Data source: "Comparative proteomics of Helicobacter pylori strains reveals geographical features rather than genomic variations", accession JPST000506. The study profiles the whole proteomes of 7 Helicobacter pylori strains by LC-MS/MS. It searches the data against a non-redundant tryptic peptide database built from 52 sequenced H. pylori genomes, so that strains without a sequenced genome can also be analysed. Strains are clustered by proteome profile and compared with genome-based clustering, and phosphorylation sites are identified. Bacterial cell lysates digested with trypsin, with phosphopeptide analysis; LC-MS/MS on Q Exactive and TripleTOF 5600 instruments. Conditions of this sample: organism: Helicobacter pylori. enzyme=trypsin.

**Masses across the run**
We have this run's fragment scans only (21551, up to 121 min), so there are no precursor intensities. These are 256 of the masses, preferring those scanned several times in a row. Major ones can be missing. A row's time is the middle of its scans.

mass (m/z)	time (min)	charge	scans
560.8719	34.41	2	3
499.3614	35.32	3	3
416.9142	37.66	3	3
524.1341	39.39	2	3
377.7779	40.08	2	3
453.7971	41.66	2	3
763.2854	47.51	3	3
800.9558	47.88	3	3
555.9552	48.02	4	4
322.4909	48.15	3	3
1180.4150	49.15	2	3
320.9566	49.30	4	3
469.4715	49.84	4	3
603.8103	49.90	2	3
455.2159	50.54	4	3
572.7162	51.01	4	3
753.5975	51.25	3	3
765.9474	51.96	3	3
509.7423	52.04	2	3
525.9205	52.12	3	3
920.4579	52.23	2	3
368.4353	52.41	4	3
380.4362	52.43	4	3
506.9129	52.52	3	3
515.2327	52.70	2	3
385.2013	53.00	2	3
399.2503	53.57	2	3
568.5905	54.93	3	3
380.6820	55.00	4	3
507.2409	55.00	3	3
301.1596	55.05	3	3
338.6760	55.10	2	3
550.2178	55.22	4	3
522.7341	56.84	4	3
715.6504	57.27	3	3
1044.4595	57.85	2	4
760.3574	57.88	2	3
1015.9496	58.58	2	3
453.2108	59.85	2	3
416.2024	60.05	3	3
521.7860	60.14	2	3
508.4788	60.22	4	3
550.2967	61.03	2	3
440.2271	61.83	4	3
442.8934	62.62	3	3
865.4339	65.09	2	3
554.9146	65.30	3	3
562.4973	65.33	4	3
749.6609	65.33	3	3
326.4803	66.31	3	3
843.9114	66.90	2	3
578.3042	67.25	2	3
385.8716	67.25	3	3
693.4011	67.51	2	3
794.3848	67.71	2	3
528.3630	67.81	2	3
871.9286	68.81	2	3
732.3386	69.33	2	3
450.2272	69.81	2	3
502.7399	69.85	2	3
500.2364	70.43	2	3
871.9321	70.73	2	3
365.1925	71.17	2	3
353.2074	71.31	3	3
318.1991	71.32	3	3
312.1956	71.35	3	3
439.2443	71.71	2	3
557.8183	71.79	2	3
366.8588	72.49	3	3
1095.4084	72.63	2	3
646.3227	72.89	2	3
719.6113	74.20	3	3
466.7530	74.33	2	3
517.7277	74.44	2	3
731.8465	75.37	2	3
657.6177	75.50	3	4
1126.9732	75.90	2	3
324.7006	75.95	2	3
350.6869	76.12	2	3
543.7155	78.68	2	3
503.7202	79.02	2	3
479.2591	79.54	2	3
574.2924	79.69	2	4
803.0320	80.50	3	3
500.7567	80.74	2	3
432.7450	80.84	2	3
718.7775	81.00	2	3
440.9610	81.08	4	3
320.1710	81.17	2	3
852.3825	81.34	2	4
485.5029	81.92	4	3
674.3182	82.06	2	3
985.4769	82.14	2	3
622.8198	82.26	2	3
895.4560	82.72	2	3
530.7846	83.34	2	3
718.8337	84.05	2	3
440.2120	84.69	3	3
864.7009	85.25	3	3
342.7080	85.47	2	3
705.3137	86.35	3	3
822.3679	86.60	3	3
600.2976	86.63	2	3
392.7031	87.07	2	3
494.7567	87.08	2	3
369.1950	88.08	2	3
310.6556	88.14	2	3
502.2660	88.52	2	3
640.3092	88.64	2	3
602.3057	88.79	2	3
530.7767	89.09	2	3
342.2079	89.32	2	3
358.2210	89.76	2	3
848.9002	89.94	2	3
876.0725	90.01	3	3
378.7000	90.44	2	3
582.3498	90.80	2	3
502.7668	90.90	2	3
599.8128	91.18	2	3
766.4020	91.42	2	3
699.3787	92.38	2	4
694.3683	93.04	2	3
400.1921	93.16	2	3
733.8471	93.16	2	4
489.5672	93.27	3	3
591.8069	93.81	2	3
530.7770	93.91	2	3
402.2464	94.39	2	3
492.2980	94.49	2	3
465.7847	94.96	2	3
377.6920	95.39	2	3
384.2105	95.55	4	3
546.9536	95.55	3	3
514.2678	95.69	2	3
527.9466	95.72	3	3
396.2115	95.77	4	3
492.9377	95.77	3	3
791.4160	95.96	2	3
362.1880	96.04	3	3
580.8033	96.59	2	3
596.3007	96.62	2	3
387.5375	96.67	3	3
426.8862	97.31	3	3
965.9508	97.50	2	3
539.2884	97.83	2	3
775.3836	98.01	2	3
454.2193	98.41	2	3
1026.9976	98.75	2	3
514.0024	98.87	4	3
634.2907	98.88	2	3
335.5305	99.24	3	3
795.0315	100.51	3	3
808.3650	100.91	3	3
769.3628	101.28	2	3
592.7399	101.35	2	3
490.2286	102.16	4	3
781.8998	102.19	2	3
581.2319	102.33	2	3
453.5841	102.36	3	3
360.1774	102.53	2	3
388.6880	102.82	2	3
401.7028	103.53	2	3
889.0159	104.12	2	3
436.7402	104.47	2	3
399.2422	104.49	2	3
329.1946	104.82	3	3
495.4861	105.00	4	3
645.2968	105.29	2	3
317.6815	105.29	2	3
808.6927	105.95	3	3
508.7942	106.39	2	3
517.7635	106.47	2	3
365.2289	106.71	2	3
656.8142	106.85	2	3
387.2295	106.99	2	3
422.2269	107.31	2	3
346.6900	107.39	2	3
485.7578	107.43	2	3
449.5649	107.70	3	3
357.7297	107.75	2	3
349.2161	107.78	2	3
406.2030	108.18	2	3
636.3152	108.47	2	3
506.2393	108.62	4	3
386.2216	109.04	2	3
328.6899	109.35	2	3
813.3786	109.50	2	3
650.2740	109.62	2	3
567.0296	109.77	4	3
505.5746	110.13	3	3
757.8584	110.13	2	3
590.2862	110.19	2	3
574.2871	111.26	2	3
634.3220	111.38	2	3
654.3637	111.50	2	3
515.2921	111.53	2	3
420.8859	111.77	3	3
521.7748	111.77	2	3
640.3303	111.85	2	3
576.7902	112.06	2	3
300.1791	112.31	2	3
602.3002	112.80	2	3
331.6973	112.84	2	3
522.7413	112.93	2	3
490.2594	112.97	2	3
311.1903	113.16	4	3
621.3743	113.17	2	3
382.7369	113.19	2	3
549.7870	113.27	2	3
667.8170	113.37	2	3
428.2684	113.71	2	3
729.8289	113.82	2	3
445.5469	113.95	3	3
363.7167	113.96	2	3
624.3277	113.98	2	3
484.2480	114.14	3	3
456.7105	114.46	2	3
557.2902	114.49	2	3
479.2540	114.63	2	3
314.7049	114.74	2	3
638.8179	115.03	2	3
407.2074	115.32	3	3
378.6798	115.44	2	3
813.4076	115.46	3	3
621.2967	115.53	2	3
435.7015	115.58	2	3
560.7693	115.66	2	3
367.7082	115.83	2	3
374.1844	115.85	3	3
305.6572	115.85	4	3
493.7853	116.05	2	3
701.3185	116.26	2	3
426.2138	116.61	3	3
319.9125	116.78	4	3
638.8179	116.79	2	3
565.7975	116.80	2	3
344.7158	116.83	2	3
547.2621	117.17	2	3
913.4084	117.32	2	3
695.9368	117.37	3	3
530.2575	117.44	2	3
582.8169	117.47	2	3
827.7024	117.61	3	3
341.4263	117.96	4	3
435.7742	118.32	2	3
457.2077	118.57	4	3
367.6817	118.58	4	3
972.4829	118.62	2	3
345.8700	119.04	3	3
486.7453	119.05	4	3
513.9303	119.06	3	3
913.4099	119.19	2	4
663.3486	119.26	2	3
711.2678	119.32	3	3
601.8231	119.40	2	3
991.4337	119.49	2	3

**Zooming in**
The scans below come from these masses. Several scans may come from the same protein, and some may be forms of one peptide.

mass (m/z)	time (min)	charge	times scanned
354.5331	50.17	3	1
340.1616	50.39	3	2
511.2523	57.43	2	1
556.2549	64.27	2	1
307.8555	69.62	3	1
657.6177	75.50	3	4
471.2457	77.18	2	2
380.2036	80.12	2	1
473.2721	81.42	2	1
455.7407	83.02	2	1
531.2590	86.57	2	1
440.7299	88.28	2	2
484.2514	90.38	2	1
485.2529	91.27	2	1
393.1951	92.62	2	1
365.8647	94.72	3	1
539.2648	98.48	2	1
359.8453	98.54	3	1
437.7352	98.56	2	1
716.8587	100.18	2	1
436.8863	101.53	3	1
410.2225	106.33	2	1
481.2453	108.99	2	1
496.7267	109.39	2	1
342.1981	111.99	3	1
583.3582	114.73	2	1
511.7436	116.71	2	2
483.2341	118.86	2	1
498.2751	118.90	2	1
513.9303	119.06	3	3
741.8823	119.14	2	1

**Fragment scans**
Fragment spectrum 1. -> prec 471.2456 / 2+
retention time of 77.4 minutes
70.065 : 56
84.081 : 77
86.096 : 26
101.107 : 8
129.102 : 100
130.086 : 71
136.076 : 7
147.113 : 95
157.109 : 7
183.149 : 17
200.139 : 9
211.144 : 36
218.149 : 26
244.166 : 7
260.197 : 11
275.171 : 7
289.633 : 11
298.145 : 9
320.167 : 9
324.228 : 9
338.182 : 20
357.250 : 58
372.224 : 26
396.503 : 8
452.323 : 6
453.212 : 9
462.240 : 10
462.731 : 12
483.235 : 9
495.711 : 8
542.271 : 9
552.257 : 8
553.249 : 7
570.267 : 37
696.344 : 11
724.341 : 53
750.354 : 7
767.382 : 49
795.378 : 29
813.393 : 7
Call: RYYSPGAK 0.99
Marked peaks: 70.065: imm(P); 84.081: imm(K-NH3); 101.107: imm(K); 129.102: y1-H2O+; 130.086: y1-NH3+; 136.076: imm(Y); 147.113: y1+; 200.139: y2-H2O+; 218.149: y2+; 275.171: y3+; 372.224: y4+; 462.240: prec-H2O++; 462.731: prec-NH3++; 483.235: b3+; 542.271: a4+; 552.257: b4-H2O+; 570.267: b4+; 696.344: a6+; 724.341: b6+; 767.382: a7+; 795.378: b7+

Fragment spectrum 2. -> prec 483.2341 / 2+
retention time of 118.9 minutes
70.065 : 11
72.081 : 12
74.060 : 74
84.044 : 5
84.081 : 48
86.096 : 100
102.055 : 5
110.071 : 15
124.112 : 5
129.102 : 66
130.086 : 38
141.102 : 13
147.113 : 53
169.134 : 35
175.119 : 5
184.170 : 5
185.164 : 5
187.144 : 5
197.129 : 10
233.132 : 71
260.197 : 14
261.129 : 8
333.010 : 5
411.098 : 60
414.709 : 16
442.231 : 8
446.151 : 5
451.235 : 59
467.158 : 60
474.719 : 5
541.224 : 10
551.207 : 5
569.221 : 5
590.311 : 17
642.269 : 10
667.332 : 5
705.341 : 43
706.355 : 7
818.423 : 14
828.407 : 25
Call: M(ox)LDDNTLK 0.99
Marked peaks: 74.060: imm(T); 84.081: imm(K-NH3); 86.096: imm(L/I); 129.102: y1-H2O+; 130.086: y1-NH3+; 147.113: y1+; 197.129: b2-CH4SO+; 233.132: a2+; 260.197: y2+; 261.129: b2+; 446.151: int. DDNT; 451.235: prec-CH4SO++; 474.719: prec-NH3++; 541.224: b5-CH4SO+; 590.311: y5+; 642.269: b6-CH4SO+; 705.341: y6+; 818.423: y7+

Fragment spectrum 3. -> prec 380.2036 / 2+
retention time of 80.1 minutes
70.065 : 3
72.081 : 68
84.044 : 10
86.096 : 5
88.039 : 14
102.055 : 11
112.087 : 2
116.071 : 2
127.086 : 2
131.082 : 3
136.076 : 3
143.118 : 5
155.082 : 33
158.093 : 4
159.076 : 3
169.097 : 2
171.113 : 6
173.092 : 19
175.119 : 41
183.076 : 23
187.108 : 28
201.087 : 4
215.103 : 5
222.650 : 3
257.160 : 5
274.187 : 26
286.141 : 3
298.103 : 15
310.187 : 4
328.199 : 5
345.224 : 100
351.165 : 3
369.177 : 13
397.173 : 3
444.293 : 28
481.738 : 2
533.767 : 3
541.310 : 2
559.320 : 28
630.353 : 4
Call: EADVAVR 0.99
Marked peaks: 72.081: imm(V); 84.044: imm(E-H2O); 88.039: imm(D); 102.055: a1+; 112.087: imm(R-NH3); 143.118: int. VA-CO; 158.093: y1-NH3+; 171.113: int. VA; 173.092: a2+; 175.119: y1+; 183.076: b2-H2O+; 187.108: int. DV-CO; 201.087: b2+; 215.103: int. DV; 222.650: y4++; 257.160: y2-NH3+; 274.187: y2+; 286.141: int. ADV; 298.103: b3-H2O+; 328.199: y3-NH3+; 345.224: y3+; 397.173: b4-H2O+; 444.293: y4+; 541.310: y5-H2O+; 559.320: y5+; 630.353: y6+

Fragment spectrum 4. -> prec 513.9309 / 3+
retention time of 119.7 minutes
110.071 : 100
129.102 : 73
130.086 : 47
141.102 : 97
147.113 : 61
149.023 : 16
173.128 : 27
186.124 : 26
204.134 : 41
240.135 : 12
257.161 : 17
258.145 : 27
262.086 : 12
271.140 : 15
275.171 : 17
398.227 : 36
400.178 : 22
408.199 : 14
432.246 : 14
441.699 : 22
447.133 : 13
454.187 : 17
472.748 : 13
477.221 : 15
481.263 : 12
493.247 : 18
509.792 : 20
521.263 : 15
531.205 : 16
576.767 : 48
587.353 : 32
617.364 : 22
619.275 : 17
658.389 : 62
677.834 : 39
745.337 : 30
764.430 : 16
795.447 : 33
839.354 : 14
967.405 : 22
Call: K(cam)DDDTLHAAQLQK 0.50; else (cam)-KDDDTLHAAQLQK 0.40
Marked peaks, taking the likeliest candidate: 110.071: imm(H); 129.102: y1-H2O+; 130.086: y1-NH3+; 147.113: y1+; 257.161: y2-H2O+; 258.145: y2-NH3+; 271.140: int. AAQ; 275.171: y2+; 398.227: y7++; 408.199: int. HAAQ; 441.699: b7++; 447.133: int. DDDT; 477.221: b8++; 531.205: b4+; 576.767: b10++; 587.353: y5+; 658.389: y6+; 677.834: y12++; 745.337: b6+; 795.447: y7+

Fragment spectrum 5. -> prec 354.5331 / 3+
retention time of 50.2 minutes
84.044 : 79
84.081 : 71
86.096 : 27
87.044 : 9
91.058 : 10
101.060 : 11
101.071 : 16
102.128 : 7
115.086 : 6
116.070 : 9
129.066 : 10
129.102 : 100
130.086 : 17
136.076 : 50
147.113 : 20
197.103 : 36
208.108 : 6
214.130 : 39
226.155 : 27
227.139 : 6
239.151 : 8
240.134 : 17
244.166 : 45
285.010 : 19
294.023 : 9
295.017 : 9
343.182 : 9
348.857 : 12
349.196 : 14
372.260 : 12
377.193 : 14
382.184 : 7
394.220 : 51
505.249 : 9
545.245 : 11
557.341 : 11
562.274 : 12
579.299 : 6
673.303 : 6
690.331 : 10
Call: GRYQGQKPK 0.99
Marked peaks: 84.044: imm(Q-NH3); 84.081: imm(K-NH3); 101.071: imm(Q); 129.102: y1-H2O+; 130.086: y1-NH3+; 136.076: imm(Y); 147.113: y1+; 197.103: b2-NH3+; 214.130: b2+; 226.155: y2-H2O+; 227.139: y2-NH3+; 244.166: y2+; 348.857: prec-NH3+++; 349.196: a3+; 372.260: y3+; 377.193: b3+; 505.249: b4+; 545.245: b5-NH3+; 557.341: y5+; 562.274: b5+; 673.303: b6-NH3+; 690.331: b6+

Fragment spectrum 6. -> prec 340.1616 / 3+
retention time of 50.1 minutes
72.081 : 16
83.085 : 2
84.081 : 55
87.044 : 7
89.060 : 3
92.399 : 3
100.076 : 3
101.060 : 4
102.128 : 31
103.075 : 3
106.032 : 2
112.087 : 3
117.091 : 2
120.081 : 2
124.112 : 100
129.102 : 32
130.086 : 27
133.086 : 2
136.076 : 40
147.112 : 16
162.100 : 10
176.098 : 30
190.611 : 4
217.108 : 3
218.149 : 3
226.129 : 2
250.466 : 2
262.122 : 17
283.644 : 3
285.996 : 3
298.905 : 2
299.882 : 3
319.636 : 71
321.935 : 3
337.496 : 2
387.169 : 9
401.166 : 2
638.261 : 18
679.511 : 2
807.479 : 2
Call: (cam)-RHGDDYAK 0.45; else RH(cam)GDDYAK 0.20; else RHGD(cam)DYAK 0.05
Marked peaks, taking the likeliest candidate: 84.081: imm(K-NH3); 112.087: imm(R-NH3); 129.102: y1-H2O+; 130.086: y1-NH3+; 136.076: imm(Y); 147.112: y1+; 176.098: b2++; 218.149: y2+; 262.122: b4++; 319.636: b5++; 401.166: b6++; 638.261: b5+

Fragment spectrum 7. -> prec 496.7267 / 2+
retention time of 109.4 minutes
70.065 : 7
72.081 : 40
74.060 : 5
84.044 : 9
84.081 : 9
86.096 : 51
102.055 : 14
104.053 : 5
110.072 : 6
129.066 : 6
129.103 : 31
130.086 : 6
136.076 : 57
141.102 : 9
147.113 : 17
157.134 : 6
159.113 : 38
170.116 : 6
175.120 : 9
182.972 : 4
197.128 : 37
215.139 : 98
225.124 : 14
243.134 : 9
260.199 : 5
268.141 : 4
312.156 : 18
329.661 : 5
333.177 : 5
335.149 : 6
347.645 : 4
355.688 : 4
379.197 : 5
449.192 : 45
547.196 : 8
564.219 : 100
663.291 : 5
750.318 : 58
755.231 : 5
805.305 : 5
Call: EISVN(deam)NC(cam)R 0.98
Marked peaks: 72.081: imm(V); 84.044: imm(E-H2O); 86.096: imm(L/I); 102.055: a1+; 175.120: y1+; 215.139: a2+; 225.124: b2-H2O+; 243.134: b2+; 312.156: b3-H2O+; 335.149: y2+; 449.192: y3+; 547.196: y4-NH3+; 564.219: y4+; 663.291: y5+; 750.318: y6+

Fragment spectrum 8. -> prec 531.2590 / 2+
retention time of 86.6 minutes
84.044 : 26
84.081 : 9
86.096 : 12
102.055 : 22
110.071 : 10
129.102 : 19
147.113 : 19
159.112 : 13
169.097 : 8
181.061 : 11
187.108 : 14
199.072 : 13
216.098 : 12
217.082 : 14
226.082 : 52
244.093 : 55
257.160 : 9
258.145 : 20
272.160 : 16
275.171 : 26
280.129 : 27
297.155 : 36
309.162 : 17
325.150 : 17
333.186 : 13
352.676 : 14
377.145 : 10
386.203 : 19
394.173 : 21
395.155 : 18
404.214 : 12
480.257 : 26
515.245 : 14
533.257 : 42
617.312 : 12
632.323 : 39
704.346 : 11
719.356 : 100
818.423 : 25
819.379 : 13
Call: ENVSVEEQK 0.99
Marked peaks: 84.044: imm(E-H2O); 84.081: imm(K-NH3); 102.055: a1+; 129.102: y1-H2O+; 147.113: y1+; 159.112: int. VS-CO; 169.097: int. VS-H2O; 187.108: int. VS; 216.098: a2+; 226.082: b2-H2O+; 244.093: b2+; 257.160: y2-H2O+; 258.145: y2-NH3+; 275.171: y2+; 325.150: b3-H2O+; 386.203: y3-H2O+; 404.214: y3+; 515.245: y4-H2O+; 533.257: y4+; 632.323: y5+; 719.356: y6+; 818.423: y7+
Probable second peptide in the scan: DEDSHFASR (2+, m/z 532.23): 333.186: y3+; 480.257: y4+; 617.312: y5+; 704.346: y6+

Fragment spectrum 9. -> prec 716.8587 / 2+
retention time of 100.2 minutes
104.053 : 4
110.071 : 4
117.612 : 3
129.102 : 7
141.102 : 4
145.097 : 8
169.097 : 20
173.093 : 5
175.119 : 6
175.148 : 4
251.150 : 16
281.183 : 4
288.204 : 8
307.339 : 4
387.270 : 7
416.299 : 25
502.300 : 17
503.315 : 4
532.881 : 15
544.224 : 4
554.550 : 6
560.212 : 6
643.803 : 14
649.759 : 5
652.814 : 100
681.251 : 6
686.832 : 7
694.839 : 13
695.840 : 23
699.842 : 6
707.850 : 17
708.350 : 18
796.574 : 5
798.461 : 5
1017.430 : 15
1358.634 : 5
Call: no confident match

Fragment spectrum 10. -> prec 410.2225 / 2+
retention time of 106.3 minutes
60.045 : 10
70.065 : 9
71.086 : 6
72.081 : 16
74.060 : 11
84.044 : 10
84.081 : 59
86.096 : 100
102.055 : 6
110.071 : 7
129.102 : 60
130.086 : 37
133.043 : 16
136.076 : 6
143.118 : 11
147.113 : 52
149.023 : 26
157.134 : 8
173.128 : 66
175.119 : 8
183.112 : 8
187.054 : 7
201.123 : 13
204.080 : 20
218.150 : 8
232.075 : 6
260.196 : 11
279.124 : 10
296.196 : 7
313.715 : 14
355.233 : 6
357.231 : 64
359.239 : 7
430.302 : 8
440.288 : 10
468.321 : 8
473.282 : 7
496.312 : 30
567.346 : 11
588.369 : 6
Call: C(cam)ANTLIK 0.90
Marked peaks: 74.060: imm(T); 84.081: imm(K-NH3); 86.096: imm(L/I); 129.102: y1-H2O+; 130.086: y1-NH3+; 133.043: a1+; 147.113: y1+; 204.080: a2+; 232.075: b2+; 260.196: y2+; 588.369: y5+

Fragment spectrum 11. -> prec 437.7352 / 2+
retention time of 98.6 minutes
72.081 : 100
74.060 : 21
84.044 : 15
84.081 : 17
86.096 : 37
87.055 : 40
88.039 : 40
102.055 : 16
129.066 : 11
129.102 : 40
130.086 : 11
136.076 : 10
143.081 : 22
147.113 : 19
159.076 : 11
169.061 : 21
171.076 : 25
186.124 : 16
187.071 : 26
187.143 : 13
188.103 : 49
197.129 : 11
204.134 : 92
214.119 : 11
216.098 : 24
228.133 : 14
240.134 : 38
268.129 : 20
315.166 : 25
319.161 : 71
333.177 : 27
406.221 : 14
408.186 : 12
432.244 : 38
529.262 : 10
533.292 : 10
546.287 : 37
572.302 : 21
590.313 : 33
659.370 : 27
Call: NTLNVEGK 0.99
Marked peaks: 72.081: imm(V); 74.060: imm(T); 84.044: imm(E-H2O); 84.081: imm(K-NH3); 86.096: imm(L/I); 87.055: a1+; 102.055: imm(E); 129.102: y1-H2O+; 130.086: y1-NH3+; 147.113: y1+; 159.076: int. EG-CO; 169.061: int. EG-H2O; 186.124: y2-H2O+; 187.071: int. EG; 188.103: a2+; 204.134: y2+; 214.119: int. NV; 216.098: b2+; 228.133: int. LN; 315.166: y3-H2O+; 333.177: y3+; 432.244: y4+; 529.262: y5-NH3+; 546.287: y5+; 659.370: y6+

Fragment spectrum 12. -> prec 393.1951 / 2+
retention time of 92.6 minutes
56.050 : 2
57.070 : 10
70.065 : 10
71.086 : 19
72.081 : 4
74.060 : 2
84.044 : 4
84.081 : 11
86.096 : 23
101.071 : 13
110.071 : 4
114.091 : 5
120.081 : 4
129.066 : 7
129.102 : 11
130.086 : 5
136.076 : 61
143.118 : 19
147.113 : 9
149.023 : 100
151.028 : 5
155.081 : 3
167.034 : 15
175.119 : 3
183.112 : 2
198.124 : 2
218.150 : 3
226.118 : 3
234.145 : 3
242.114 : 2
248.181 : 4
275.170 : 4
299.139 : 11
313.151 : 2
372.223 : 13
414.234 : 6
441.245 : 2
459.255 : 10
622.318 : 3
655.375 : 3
Relative to scan 1, this peptide measures about 156.10 Da lighter. Shared peaks include scan 1's y1+, y2+, y3+ and y4+.
Call: YYSPGAK 0.99
Marked peaks: 70.065: imm(P); 84.081: imm(K-NH3); 129.102: y1-H2O+; 130.086: y1-NH3+; 136.076: imm(Y); 147.113: y1+; 218.150: y2+; 226.118: int. PGA; 242.114: int. SPG; 275.170: y3+; 299.139: a2+; 313.151: int. SPGA; 372.223: y4+; 441.245: y5-H2O+; 459.255: y5+; 622.318: y6+

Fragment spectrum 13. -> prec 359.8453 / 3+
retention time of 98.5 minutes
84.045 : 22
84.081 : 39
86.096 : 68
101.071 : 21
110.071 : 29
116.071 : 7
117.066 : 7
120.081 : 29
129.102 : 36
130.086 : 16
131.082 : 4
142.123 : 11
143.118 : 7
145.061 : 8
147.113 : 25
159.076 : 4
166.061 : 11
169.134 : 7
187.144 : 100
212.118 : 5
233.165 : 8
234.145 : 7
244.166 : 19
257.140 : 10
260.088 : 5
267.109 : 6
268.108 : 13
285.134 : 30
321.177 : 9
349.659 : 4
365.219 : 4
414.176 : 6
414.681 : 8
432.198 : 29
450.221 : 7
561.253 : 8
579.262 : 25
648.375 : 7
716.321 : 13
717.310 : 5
Call: TIFHEESSK 0.99
Marked peaks: 84.045: imm(E-H2O); 84.081: imm(K-NH3); 86.096: imm(L/I); 110.071: imm(H); 120.081: imm(F); 129.102: y1-H2O+; 130.086: y1-NH3+; 147.113: y1+; 187.144: a2+; 234.145: y2+; 257.140: int. FH-CO; 267.109: int. HE; 285.134: int. FH; 321.177: y3+; 349.659: y6-H2O++; 414.176: int. FHE; 432.198: y7++; 450.221: y4+; 561.253: y5-H2O+; 579.262: y5+; 716.321: y6+

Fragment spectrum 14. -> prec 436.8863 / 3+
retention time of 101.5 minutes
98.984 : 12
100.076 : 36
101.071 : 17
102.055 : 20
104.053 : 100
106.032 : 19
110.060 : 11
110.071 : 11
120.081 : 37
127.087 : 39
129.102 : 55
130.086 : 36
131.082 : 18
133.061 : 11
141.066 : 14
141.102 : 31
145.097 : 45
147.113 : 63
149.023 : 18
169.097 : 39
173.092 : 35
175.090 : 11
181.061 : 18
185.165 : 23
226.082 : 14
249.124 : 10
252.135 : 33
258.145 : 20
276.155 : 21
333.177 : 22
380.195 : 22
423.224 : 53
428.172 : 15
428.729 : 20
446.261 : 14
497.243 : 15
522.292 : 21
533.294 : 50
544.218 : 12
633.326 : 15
Call: (cam)-TKEENQVFEK 0.25
Marked peaks: 101.071: imm(Q); 102.055: imm(E); 120.081: imm(F); 129.102: y1-H2O+; 130.086: y1-NH3+; 131.082: a1+; 147.113: y1+; 258.145: y2-H2O+; 276.155: y2+; 423.224: y3+; 522.292: y4+; 633.326: y5-NH3+

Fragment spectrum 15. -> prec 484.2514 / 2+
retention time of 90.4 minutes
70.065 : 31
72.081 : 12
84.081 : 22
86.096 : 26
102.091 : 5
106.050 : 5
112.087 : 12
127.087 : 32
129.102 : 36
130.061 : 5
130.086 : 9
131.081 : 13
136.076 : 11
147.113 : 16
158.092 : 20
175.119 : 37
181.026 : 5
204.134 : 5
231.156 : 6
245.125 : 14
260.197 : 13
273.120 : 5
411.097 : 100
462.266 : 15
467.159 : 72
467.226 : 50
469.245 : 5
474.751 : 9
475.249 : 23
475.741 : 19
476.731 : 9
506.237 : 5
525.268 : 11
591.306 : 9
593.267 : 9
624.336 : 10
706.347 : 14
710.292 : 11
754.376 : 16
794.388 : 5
Call: (cam)-RYESLSR 0.85
Marked peaks: 86.096: imm(L/I); 112.087: imm(R-NH3); 136.076: imm(Y); 158.092: y1-NH3+; 175.119: y1+; 245.125: y2-NH3+; 462.266: y4+; 475.249: prec-H2O++; 475.741: prec-NH3++; 506.237: b3+; 591.306: y5+; 593.267: b4+; 706.347: b5+; 754.376: y6+

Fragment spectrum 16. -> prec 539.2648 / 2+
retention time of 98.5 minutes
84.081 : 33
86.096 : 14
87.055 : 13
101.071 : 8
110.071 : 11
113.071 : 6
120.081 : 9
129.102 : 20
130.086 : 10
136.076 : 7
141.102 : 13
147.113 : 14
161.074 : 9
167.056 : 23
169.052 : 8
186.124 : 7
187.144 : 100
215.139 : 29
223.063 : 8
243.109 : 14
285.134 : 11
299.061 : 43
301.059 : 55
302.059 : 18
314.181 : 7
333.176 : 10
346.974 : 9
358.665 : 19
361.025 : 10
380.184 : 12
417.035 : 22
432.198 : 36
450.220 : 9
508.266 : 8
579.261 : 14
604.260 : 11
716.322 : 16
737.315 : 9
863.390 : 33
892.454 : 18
The same neutral mass as scan 13, in a different charge state and at about the same time. The peaks in common include scan 13's y1+, y4+, y5+, y6+ and y7++.
Call: TIFHEESSK 0.99
Marked peaks: 84.081: imm(K-NH3); 86.096: imm(L/I); 110.071: imm(H); 120.081: imm(F); 129.102: y1-H2O+; 130.086: y1-NH3+; 147.113: y1+; 187.144: a2+; 215.139: b2+; 285.134: int. FH; 358.665: y6++; 432.198: y7++; 450.220: y4+; 579.261: y5+; 716.322: y6+; 863.390: y7+

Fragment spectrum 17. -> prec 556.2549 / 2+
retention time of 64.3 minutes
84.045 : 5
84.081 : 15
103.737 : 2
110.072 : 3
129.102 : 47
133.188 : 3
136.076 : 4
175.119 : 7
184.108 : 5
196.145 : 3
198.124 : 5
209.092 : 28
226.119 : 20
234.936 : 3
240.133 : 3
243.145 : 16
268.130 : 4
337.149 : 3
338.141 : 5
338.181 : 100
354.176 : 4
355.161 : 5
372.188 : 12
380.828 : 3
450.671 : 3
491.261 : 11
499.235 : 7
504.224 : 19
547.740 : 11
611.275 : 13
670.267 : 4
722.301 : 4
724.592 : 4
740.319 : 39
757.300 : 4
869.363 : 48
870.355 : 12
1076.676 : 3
Call: NKEESADYR 0.99
Marked peaks: 84.045: imm(E-H2O); 84.081: imm(K-NH3); 136.076: imm(Y); 175.119: y1+; 226.119: b2-NH3+; 243.145: b2+; 338.181: y2+; 354.176: b3-H2O+; 355.161: b3-NH3+; 372.188: b3+; 499.235: y8++; 547.740: prec-NH3++; 611.275: y5+; 740.319: y6+; 757.300: b7-NH3+; 869.363: y7+

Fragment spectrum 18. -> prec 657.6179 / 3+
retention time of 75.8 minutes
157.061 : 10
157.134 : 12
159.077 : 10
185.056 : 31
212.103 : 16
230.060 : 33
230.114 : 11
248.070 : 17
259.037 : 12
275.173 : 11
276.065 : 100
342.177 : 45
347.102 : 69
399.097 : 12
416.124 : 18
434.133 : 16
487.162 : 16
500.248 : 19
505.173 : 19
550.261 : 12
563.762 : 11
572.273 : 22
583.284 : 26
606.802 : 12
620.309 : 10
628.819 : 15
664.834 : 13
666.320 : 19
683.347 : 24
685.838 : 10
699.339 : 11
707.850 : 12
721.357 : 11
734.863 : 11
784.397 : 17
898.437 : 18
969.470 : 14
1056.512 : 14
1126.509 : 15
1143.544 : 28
Call: C(cam)DASAISSANMM(ox)TPQNQK as its M+1 isotope 0.40; else C(cam)DASAISSANM(ox)MTPQNQK as its M+1 isotope 0.30
Marked peaks, taking the likeliest candidate: 212.103: int. ASA-H2O; 230.114: int. ASA; 248.070: a2+; 275.173: y2+; 276.065: b2+; 347.102: b3+; 416.124: b4-H2O+; 434.133: b4+; 487.162: b5-H2O+; 500.248: y4-NH3+; 505.173: b5+

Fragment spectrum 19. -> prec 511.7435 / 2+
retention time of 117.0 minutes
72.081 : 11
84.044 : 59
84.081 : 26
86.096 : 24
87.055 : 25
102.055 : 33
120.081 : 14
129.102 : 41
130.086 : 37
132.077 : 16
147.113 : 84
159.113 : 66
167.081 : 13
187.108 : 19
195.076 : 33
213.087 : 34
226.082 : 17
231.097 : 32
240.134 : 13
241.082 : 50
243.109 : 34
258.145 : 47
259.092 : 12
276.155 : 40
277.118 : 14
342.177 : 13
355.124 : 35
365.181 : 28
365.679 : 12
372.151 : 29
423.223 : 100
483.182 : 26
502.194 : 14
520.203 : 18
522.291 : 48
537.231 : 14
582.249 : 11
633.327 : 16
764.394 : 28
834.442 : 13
Call: EENQVFEK 0.99
Marked peaks: 72.081: imm(V); 84.044: imm(E-H2O); 84.081: imm(K-NH3); 87.055: imm(N); 102.055: a1+; 120.081: imm(F); 129.102: y1-H2O+; 130.086: y1-NH3+; 147.113: y1+; 231.097: a2+; 241.082: b2-H2O+; 243.109: int. NQ; 258.145: y2-H2O+; 259.092: b2+; 276.155: y2+; 277.118: int. FE; 342.177: int. NQV; 355.124: b3-H2O+; 372.151: int. ENQ; 423.223: y3+; 483.182: b4-H2O+; 522.291: y4+; 582.249: b5-H2O+; 633.327: y5-NH3+; 764.394: y6+

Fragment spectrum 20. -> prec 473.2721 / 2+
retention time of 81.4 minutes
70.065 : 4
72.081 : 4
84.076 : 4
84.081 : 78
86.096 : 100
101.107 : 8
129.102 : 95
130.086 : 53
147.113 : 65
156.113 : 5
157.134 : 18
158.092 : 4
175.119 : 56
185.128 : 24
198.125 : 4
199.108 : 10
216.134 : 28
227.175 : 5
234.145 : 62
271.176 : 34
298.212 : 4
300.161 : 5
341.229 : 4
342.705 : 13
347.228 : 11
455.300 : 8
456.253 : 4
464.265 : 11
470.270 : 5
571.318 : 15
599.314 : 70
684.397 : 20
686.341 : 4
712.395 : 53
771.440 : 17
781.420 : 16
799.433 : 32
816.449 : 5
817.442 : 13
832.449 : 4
Call: LAREELSK 0.99
Marked peaks: 84.081: imm(K-NH3); 86.096: imm(L/I); 101.107: imm(K); 129.102: y1-H2O+; 130.086: y1-NH3+; 147.113: y1+; 157.134: a2+; 185.128: b2+; 216.134: y2-H2O+; 234.145: y2+; 300.161: b5++; 341.229: b3+; 347.228: y3+; 464.265: prec-H2O++; 470.270: b4+; 571.318: a5+; 599.314: b5+; 712.395: b6+; 771.440: a7+; 781.420: b7-H2O+; 799.433: b7+; 832.449: y7+

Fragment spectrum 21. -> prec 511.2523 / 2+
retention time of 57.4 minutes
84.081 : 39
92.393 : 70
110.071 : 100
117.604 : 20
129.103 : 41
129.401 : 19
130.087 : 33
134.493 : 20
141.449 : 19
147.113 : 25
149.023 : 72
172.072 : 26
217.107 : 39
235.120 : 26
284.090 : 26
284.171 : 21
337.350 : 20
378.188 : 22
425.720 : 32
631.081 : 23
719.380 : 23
Call: unidentified

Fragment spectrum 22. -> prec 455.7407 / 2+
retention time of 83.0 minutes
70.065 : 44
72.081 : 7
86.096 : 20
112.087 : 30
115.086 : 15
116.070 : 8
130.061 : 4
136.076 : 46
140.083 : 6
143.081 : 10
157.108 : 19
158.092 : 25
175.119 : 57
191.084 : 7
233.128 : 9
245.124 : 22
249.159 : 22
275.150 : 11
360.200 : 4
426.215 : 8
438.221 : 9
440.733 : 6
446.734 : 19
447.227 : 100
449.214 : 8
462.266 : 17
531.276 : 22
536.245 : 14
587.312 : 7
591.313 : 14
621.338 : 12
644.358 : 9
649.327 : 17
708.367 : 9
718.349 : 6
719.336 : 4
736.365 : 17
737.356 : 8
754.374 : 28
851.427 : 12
Compared with scan 15, this peptide measures about 57.02 Da lighter. Recurring here: scan 15's y1+, y4+, y5+ and y6+. Shifted by that mass: scan 15's b3+ to 449.214, b4+ to 536.245, b5+ to 649.327.
Call: RYESLSR 0.99
Marked peaks: 86.096: imm(L/I); 112.087: imm(R-NH3); 136.076: imm(Y); 157.108: y1-H2O+; 158.092: y1-NH3+; 175.119: y1+; 245.124: y2-NH3+; 446.734: prec-H2O++; 447.227: prec-NH3++; 449.214: b3+; 462.266: y4+; 536.245: b4+; 591.313: y5+; 621.338: a5+; 649.327: b5+; 708.367: a6+; 718.349: b6-H2O+; 719.336: b6-NH3+; 736.365: b6+; 754.374: y6+

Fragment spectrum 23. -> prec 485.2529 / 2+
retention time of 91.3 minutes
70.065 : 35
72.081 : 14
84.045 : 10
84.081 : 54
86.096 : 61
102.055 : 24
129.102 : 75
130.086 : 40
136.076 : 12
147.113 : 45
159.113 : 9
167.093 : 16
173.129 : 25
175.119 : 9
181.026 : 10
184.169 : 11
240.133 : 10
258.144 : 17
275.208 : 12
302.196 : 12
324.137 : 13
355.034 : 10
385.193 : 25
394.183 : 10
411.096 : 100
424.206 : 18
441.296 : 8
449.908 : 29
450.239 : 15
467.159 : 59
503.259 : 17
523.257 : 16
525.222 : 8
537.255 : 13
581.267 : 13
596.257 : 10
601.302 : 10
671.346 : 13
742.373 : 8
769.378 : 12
Call: SLH(cam)DAIEK 0.30; else SLHD(cam)AIEK 0.05
Marked peaks, taking the likeliest candidate: 84.045: imm(E-H2O); 84.081: imm(K-NH3); 86.096: imm(L/I); 102.055: imm(E); 129.102: y1-H2O+; 130.086: y1-NH3+; 147.113: y1+; 173.129: a2+; 258.144: y2-H2O+; 385.193: y6++; 581.267: b5+; 769.378: y6+

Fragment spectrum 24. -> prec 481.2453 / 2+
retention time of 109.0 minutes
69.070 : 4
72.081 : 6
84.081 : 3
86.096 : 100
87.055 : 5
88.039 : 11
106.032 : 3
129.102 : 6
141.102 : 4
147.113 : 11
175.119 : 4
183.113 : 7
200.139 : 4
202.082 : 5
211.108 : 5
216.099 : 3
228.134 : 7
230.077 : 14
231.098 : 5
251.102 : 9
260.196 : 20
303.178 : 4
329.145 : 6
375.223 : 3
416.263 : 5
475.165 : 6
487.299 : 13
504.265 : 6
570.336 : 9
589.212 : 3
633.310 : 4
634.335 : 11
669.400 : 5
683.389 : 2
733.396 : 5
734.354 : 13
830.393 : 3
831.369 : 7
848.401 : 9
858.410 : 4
Call: INTEEDIK 0.99
Marked peaks: 84.081: imm(K-NH3); 86.096: imm(L/I); 87.055: imm(N); 88.039: imm(D); 129.102: y1-H2O+; 147.113: y1+; 200.139: a2+; 211.108: b2-NH3+; 216.099: int. NT; 228.134: b2+; 231.098: int. TE; 260.196: y2+; 375.223: y3+; 475.165: int. TEED; 504.265: y4+; 633.310: y5+; 734.354: y6+; 830.393: y7-H2O+; 831.369: y7-NH3+; 848.401: y7+

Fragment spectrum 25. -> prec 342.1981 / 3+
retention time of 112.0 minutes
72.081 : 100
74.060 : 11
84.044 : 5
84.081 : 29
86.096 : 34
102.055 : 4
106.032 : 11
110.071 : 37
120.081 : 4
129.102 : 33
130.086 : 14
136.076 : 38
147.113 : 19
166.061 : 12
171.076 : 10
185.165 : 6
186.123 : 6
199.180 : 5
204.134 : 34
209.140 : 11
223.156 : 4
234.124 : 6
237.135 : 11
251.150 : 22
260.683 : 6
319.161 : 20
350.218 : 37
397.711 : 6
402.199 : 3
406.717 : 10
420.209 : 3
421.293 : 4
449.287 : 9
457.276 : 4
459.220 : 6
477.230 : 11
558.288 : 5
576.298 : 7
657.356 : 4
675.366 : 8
Call: VIHVVGTN(deam)GK 0.99
Marked peaks: 72.081: imm(V); 74.060: y1++; 84.081: imm(K-NH3); 86.096: imm(L/I); 110.071: imm(H); 129.102: y1-H2O+; 130.086: y1-NH3+; 147.113: y1+; 185.165: a2+; 186.123: y2-H2O+; 204.134: y2+; 209.140: int. HV-CO; 223.156: int. IH-CO; 237.135: int. HV; 251.150: int. IH; 319.161: y3+; 350.218: b3+; 397.711: y8-H2O++; 402.199: y4-H2O+; 406.717: y8++; 420.209: y4+; 421.293: a4+; 449.287: b4+; 459.220: y5-H2O+; 477.230: y5+; 558.288: y6-H2O+; 576.298: y6+; 657.356: y7-H2O+; 675.366: y7+

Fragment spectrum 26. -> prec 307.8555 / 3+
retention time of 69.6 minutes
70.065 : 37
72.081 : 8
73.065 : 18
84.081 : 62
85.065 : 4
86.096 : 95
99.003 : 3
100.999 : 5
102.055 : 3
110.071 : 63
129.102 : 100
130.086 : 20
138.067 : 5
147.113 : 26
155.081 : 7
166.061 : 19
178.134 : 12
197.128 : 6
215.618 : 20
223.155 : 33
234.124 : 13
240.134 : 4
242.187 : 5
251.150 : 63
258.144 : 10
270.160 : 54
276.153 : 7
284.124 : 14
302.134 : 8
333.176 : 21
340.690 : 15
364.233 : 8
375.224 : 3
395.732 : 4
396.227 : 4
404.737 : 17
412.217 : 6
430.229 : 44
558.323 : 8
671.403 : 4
Call: LHLKPGEK 0.99
Marked peaks: 70.065: imm(P); 84.081: imm(K-NH3); 86.096: imm(L/I); 102.055: imm(E); 110.071: imm(H); 129.102: y1-H2O+; 130.086: y1-NH3+; 147.113: y1+; 155.081: int. PG; 215.618: y4++; 223.155: a2+; 242.187: int. LK; 251.150: b2+; 258.144: y2-H2O+; 270.160: y7+++; 276.153: y2+; 284.124: int. PGE; 333.176: y3+; 364.233: b3+; 395.732: y7-H2O++; 396.227: y7-NH3++; 404.737: y7++; 412.217: y4-H2O+; 430.229: y4+; 558.323: y5+; 671.403: y6+

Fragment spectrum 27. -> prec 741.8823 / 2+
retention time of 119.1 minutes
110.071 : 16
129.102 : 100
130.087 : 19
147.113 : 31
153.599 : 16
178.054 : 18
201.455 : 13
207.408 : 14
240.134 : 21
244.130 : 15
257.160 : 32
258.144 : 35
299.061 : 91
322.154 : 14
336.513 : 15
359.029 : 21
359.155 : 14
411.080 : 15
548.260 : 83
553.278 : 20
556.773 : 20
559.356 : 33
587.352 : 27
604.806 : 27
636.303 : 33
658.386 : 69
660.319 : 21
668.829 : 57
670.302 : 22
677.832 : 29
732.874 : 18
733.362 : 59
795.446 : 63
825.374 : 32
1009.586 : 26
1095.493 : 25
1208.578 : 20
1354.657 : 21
Call: KDDDTLHAAQLQK 0.99
Marked peaks: 110.071: imm(H); 129.102: y1-H2O+; 130.087: y1-NH3+; 147.113: y1+; 244.130: b2+; 257.160: y2-H2O+; 258.144: y2-NH3+; 359.155: b3+; 548.260: b10++; 587.352: y5+; 604.806: b11++; 658.386: y6+; 660.319: b12-NH3++; 668.829: b12++; 670.302: b6-H2O+; 677.832: y12++; 732.874: prec-H2O++; 733.362: prec-NH3++; 795.446: y7+; 825.374: b7+; 1009.586: y9+; 1095.493: b10+; 1208.578: b11+; 1354.657: y12+

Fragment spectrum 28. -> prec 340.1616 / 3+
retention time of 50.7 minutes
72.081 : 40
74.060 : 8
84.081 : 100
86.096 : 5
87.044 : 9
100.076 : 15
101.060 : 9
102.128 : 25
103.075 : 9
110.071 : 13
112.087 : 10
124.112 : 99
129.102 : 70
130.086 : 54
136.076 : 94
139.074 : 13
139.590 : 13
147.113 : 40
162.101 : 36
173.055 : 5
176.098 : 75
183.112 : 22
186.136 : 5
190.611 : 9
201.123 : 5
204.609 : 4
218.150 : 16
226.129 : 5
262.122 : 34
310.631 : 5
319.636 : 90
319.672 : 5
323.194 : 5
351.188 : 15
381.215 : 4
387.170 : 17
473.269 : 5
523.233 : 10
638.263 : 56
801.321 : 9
Call: (cam)-RHGDDYAK 0.65; else RH(cam)GDDYAK 0.10
Marked peaks, taking the likeliest candidate: 74.060: y1++; 84.081: imm(K-NH3); 110.071: imm(H); 112.087: imm(R-NH3); 129.102: y1-H2O+; 130.086: y1-NH3+; 136.076: imm(Y); 147.113: y1+; 173.055: int. GD; 176.098: b2++; 186.136: a1+; 201.123: y2-NH3+; 204.609: b3++; 218.150: y2+; 262.122: b4++; 310.631: b5-H2O++; 319.636: b5++; 323.194: a2+; 351.188: b2+; 381.215: y3+; 523.233: b4+; 638.263: b5+; 801.321: b6+

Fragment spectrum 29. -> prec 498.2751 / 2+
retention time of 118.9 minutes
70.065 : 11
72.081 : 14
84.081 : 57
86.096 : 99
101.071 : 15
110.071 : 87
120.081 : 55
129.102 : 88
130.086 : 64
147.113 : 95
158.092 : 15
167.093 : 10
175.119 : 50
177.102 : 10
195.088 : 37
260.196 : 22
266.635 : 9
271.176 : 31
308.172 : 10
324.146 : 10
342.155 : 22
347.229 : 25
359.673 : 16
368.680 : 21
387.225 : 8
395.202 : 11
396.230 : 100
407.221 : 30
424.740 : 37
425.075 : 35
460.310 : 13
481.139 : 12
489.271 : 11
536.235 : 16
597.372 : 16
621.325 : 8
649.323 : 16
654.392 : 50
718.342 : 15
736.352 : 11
Call: FGHGHLSLK 0.99
Marked peaks: 84.081: imm(K-NH3); 86.096: imm(L/I); 110.071: imm(H); 120.081: imm(F); 129.102: y1-H2O+; 130.086: y1-NH3+; 147.113: y1+; 167.093: int. GH-CO; 177.102: a2+; 195.088: int. GH; 260.196: y2+; 308.172: int. GHL; 324.146: b3-H2O+; 342.155: b3+; 347.229: y3+; 359.673: b7-H2O++; 368.680: b7++; 387.225: y7-H2O++; 395.202: int. GHLS; 396.230: y7++; 424.740: y8++; 460.310: y4+; 489.271: prec-H2O++; 536.235: b5+; 597.372: y5+; 621.325: a6+; 649.323: b6+; 654.392: y6+; 718.342: b7-H2O+; 736.352: b7+

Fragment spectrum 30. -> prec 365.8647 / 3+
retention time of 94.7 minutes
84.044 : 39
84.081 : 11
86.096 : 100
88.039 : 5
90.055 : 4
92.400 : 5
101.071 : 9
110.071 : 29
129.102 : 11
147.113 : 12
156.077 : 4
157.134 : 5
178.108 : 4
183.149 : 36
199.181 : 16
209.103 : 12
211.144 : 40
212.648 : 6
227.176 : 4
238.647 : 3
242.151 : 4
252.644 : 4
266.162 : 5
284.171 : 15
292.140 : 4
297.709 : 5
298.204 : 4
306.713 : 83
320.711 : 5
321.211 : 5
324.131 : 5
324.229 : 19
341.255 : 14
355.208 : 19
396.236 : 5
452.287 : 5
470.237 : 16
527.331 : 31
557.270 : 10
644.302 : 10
Call: PLIQSSDAHK 0.50; else PLLQSSDAHK 0.50
Marked peaks, taking the likeliest candidate: 84.044: imm(Q-NH3); 84.081: imm(K-NH3); 86.096: imm(L/I); 88.039: imm(D); 101.071: imm(Q); 110.071: imm(H); 129.102: y1-H2O+; 147.113: y1+; 178.108: y3++; 183.149: a2+; 199.181: int. LI-CO; 209.103: int. AH; 211.144: b2+; 227.176: int. LI; 242.151: int. IQ; 266.162: y2-H2O+; 284.171: y2+; 324.131: int. DAH; 324.229: b3+; 355.208: y3+; 452.287: b4+; 470.237: y4+; 557.270: y5+; 644.302: y6+

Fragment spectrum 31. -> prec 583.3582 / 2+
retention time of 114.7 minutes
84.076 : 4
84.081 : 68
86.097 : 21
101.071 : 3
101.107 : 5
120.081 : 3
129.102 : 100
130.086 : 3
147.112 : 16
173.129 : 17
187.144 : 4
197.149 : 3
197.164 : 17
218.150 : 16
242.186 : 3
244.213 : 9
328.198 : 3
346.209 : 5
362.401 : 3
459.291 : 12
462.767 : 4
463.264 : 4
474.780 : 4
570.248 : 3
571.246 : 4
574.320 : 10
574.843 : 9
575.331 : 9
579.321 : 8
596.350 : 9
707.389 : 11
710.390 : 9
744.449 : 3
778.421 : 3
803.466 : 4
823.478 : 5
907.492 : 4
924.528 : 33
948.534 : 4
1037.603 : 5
Call: KITLNHLQAK 0.99
Marked peaks: 84.081: imm(K-NH3); 86.097: imm(L/I); 101.071: imm(Q); 101.107: a1+; 129.102: y1-H2O+; 130.086: y1-NH3+; 147.112: y1+; 218.150: y2+; 242.186: b2+; 328.198: y3-H2O+; 346.209: y3+; 459.291: y4+; 462.767: y8++; 474.780: b8++; 574.843: prec-NH3++; 579.321: y5-NH3+; 596.350: y5+; 710.390: y6+; 803.466: b7-NH3+; 823.478: y7+; 907.492: y8-NH3+; 924.528: y8+; 1037.603: y9+

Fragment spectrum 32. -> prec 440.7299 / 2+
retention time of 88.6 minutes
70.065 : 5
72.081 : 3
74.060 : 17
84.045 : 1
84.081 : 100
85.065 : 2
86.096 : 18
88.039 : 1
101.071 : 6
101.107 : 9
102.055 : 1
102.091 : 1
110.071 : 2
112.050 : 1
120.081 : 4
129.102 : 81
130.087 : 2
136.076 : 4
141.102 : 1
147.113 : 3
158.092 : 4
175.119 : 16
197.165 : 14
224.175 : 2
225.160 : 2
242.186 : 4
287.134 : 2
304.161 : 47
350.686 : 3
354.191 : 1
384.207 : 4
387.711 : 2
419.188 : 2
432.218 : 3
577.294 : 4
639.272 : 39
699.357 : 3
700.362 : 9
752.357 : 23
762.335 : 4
Call: KLGYDER 0.99
Marked peaks: 84.045: imm(E-H2O); 84.081: imm(K-NH3); 86.096: imm(L/I); 88.039: imm(D); 101.107: a1+; 102.055: imm(E); 136.076: imm(Y); 158.092: y1-NH3+; 175.119: y1+; 224.175: b2-H2O+; 225.160: b2-NH3+; 242.186: b2+; 287.134: y2-NH3+; 304.161: y2+; 419.188: y3+; 432.218: prec-NH3++; 577.294: b5+; 639.272: y5+; 752.357: y6+

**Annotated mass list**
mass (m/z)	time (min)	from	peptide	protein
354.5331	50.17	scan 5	GRYQGQKPK	Pyruvate ferredoxin oxidoreductase (A0A0L0Q4W7)
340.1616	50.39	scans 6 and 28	(cam)-RHGDDYAK (uncertain)	HP_1588 (or a close relative), if the peptide is right
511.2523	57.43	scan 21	unassigned	-
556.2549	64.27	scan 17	NKEESADYR	gatB
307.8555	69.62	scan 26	LHLKPGEK	cfaS
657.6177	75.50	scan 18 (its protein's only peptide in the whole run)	C(cam)DASAISSANMM(ox)TPQNQK as its M+1 isotope (only a guess)	SabA N-terminal extracellular adhesion domain-containing protein (A0A2A6XFS6), if the peptide is right (rests on one peptide)
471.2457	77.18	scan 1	RYYSPGAK	ABC transporter substrate-binding protein (A0A7K1NYG6)
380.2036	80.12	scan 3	EADVAVR	ppsA
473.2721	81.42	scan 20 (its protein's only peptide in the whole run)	LAREELSK	secE (rests on one peptide)
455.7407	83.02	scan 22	RYESLSR	Sialidase (A0A7K1P0K0)
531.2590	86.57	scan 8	ENVSVEEQK	a variant or close relative of ABC transporter substrate-binding protein (A0A7K1NYG6)
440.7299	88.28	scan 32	KLGYDER	a variant or close relative of cfaS
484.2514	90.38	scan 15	(cam)-RYESLSR	Sialidase (A0A7K1P0K0)
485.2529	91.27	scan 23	SLH(cam)DAIEK (only a guess)	Hydrogenase 1 small subunit (A0AAW8XDC7), if the peptide is right
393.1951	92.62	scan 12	YYSPGAK	ABC transporter substrate-binding protein (A0A7K1NYG6)
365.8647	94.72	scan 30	PLIQSSDAHK (I or L uncertain)	ATPase (A0A4Y4X0K6)
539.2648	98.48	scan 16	TIFHEESSK	HrgA protein (A0AB37V170)
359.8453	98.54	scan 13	TIFHEESSK	HrgA protein (A0AB37V170)
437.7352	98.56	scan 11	NTLNVEGK	Lipoprotein (A0A7K1NZ10)
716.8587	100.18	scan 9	unassigned	-
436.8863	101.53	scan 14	(cam)-TKEENQVFEK (only a guess)	ppsA, if the peptide is right
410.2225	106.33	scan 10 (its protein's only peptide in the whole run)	C(cam)ANTLIK	DNA polymerase III subunit epsilon (A0AAE5P2K8) (rests on one peptide)
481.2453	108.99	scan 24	INTEEDIK	nrdA
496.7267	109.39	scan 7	EISVN(deam)NC(cam)R	HrgA protein (A0AB37V170)
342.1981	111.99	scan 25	VIHVVGTN(deam)GK	Dihydrofolate synthase/folylpolyglutamate synthase (A0AAW8XCW2)
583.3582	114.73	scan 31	KITLNHLQAK	panB
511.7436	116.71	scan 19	EENQVFEK	ppsA
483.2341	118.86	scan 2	M(ox)LDDNTLK	Energy transducer TonB (A0A3N5DF83)
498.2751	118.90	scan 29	FGHGHLSLK	Sialidase (A0A7K1P0K0)
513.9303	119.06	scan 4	K(cam)DDDTLHAAQLQK (site uncertain)	cfaS
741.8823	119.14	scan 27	KDDDTLHAAQLQK	cfaS

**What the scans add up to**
- Scans 1, 8 and 12: 3 peptides of ABC transporter substrate-binding protein (F7218_00975, A0A7K1NYG6) or of its close relatives.
- Scans 3 and 19: 2 peptides of Phosphoenolpyruvate synthase (ppsA, Q9ZMV4). These scans cover residues 117-123 and 348-355 of its 812 residues. Scan 14 may belong here too.
- Scans 4, 26, 27 and 32: 3 peptides of Cyclopropane fatty acid synthase (cfaS, A0AAW8XGQ5) or of its close relatives.
- Scans 7, 13 and 16: 2 peptides of HrgA protein (EC547_00860, A0AB37V170). These scans cover residues 128-136 and 186-193 of its 312 residues.
- Scans 15, 22 and 29: 2 peptides of Sialidase (F7218_04965, A0A7K1P0K0). These scans cover residues 69-75 and 276-284 of its 321 residues.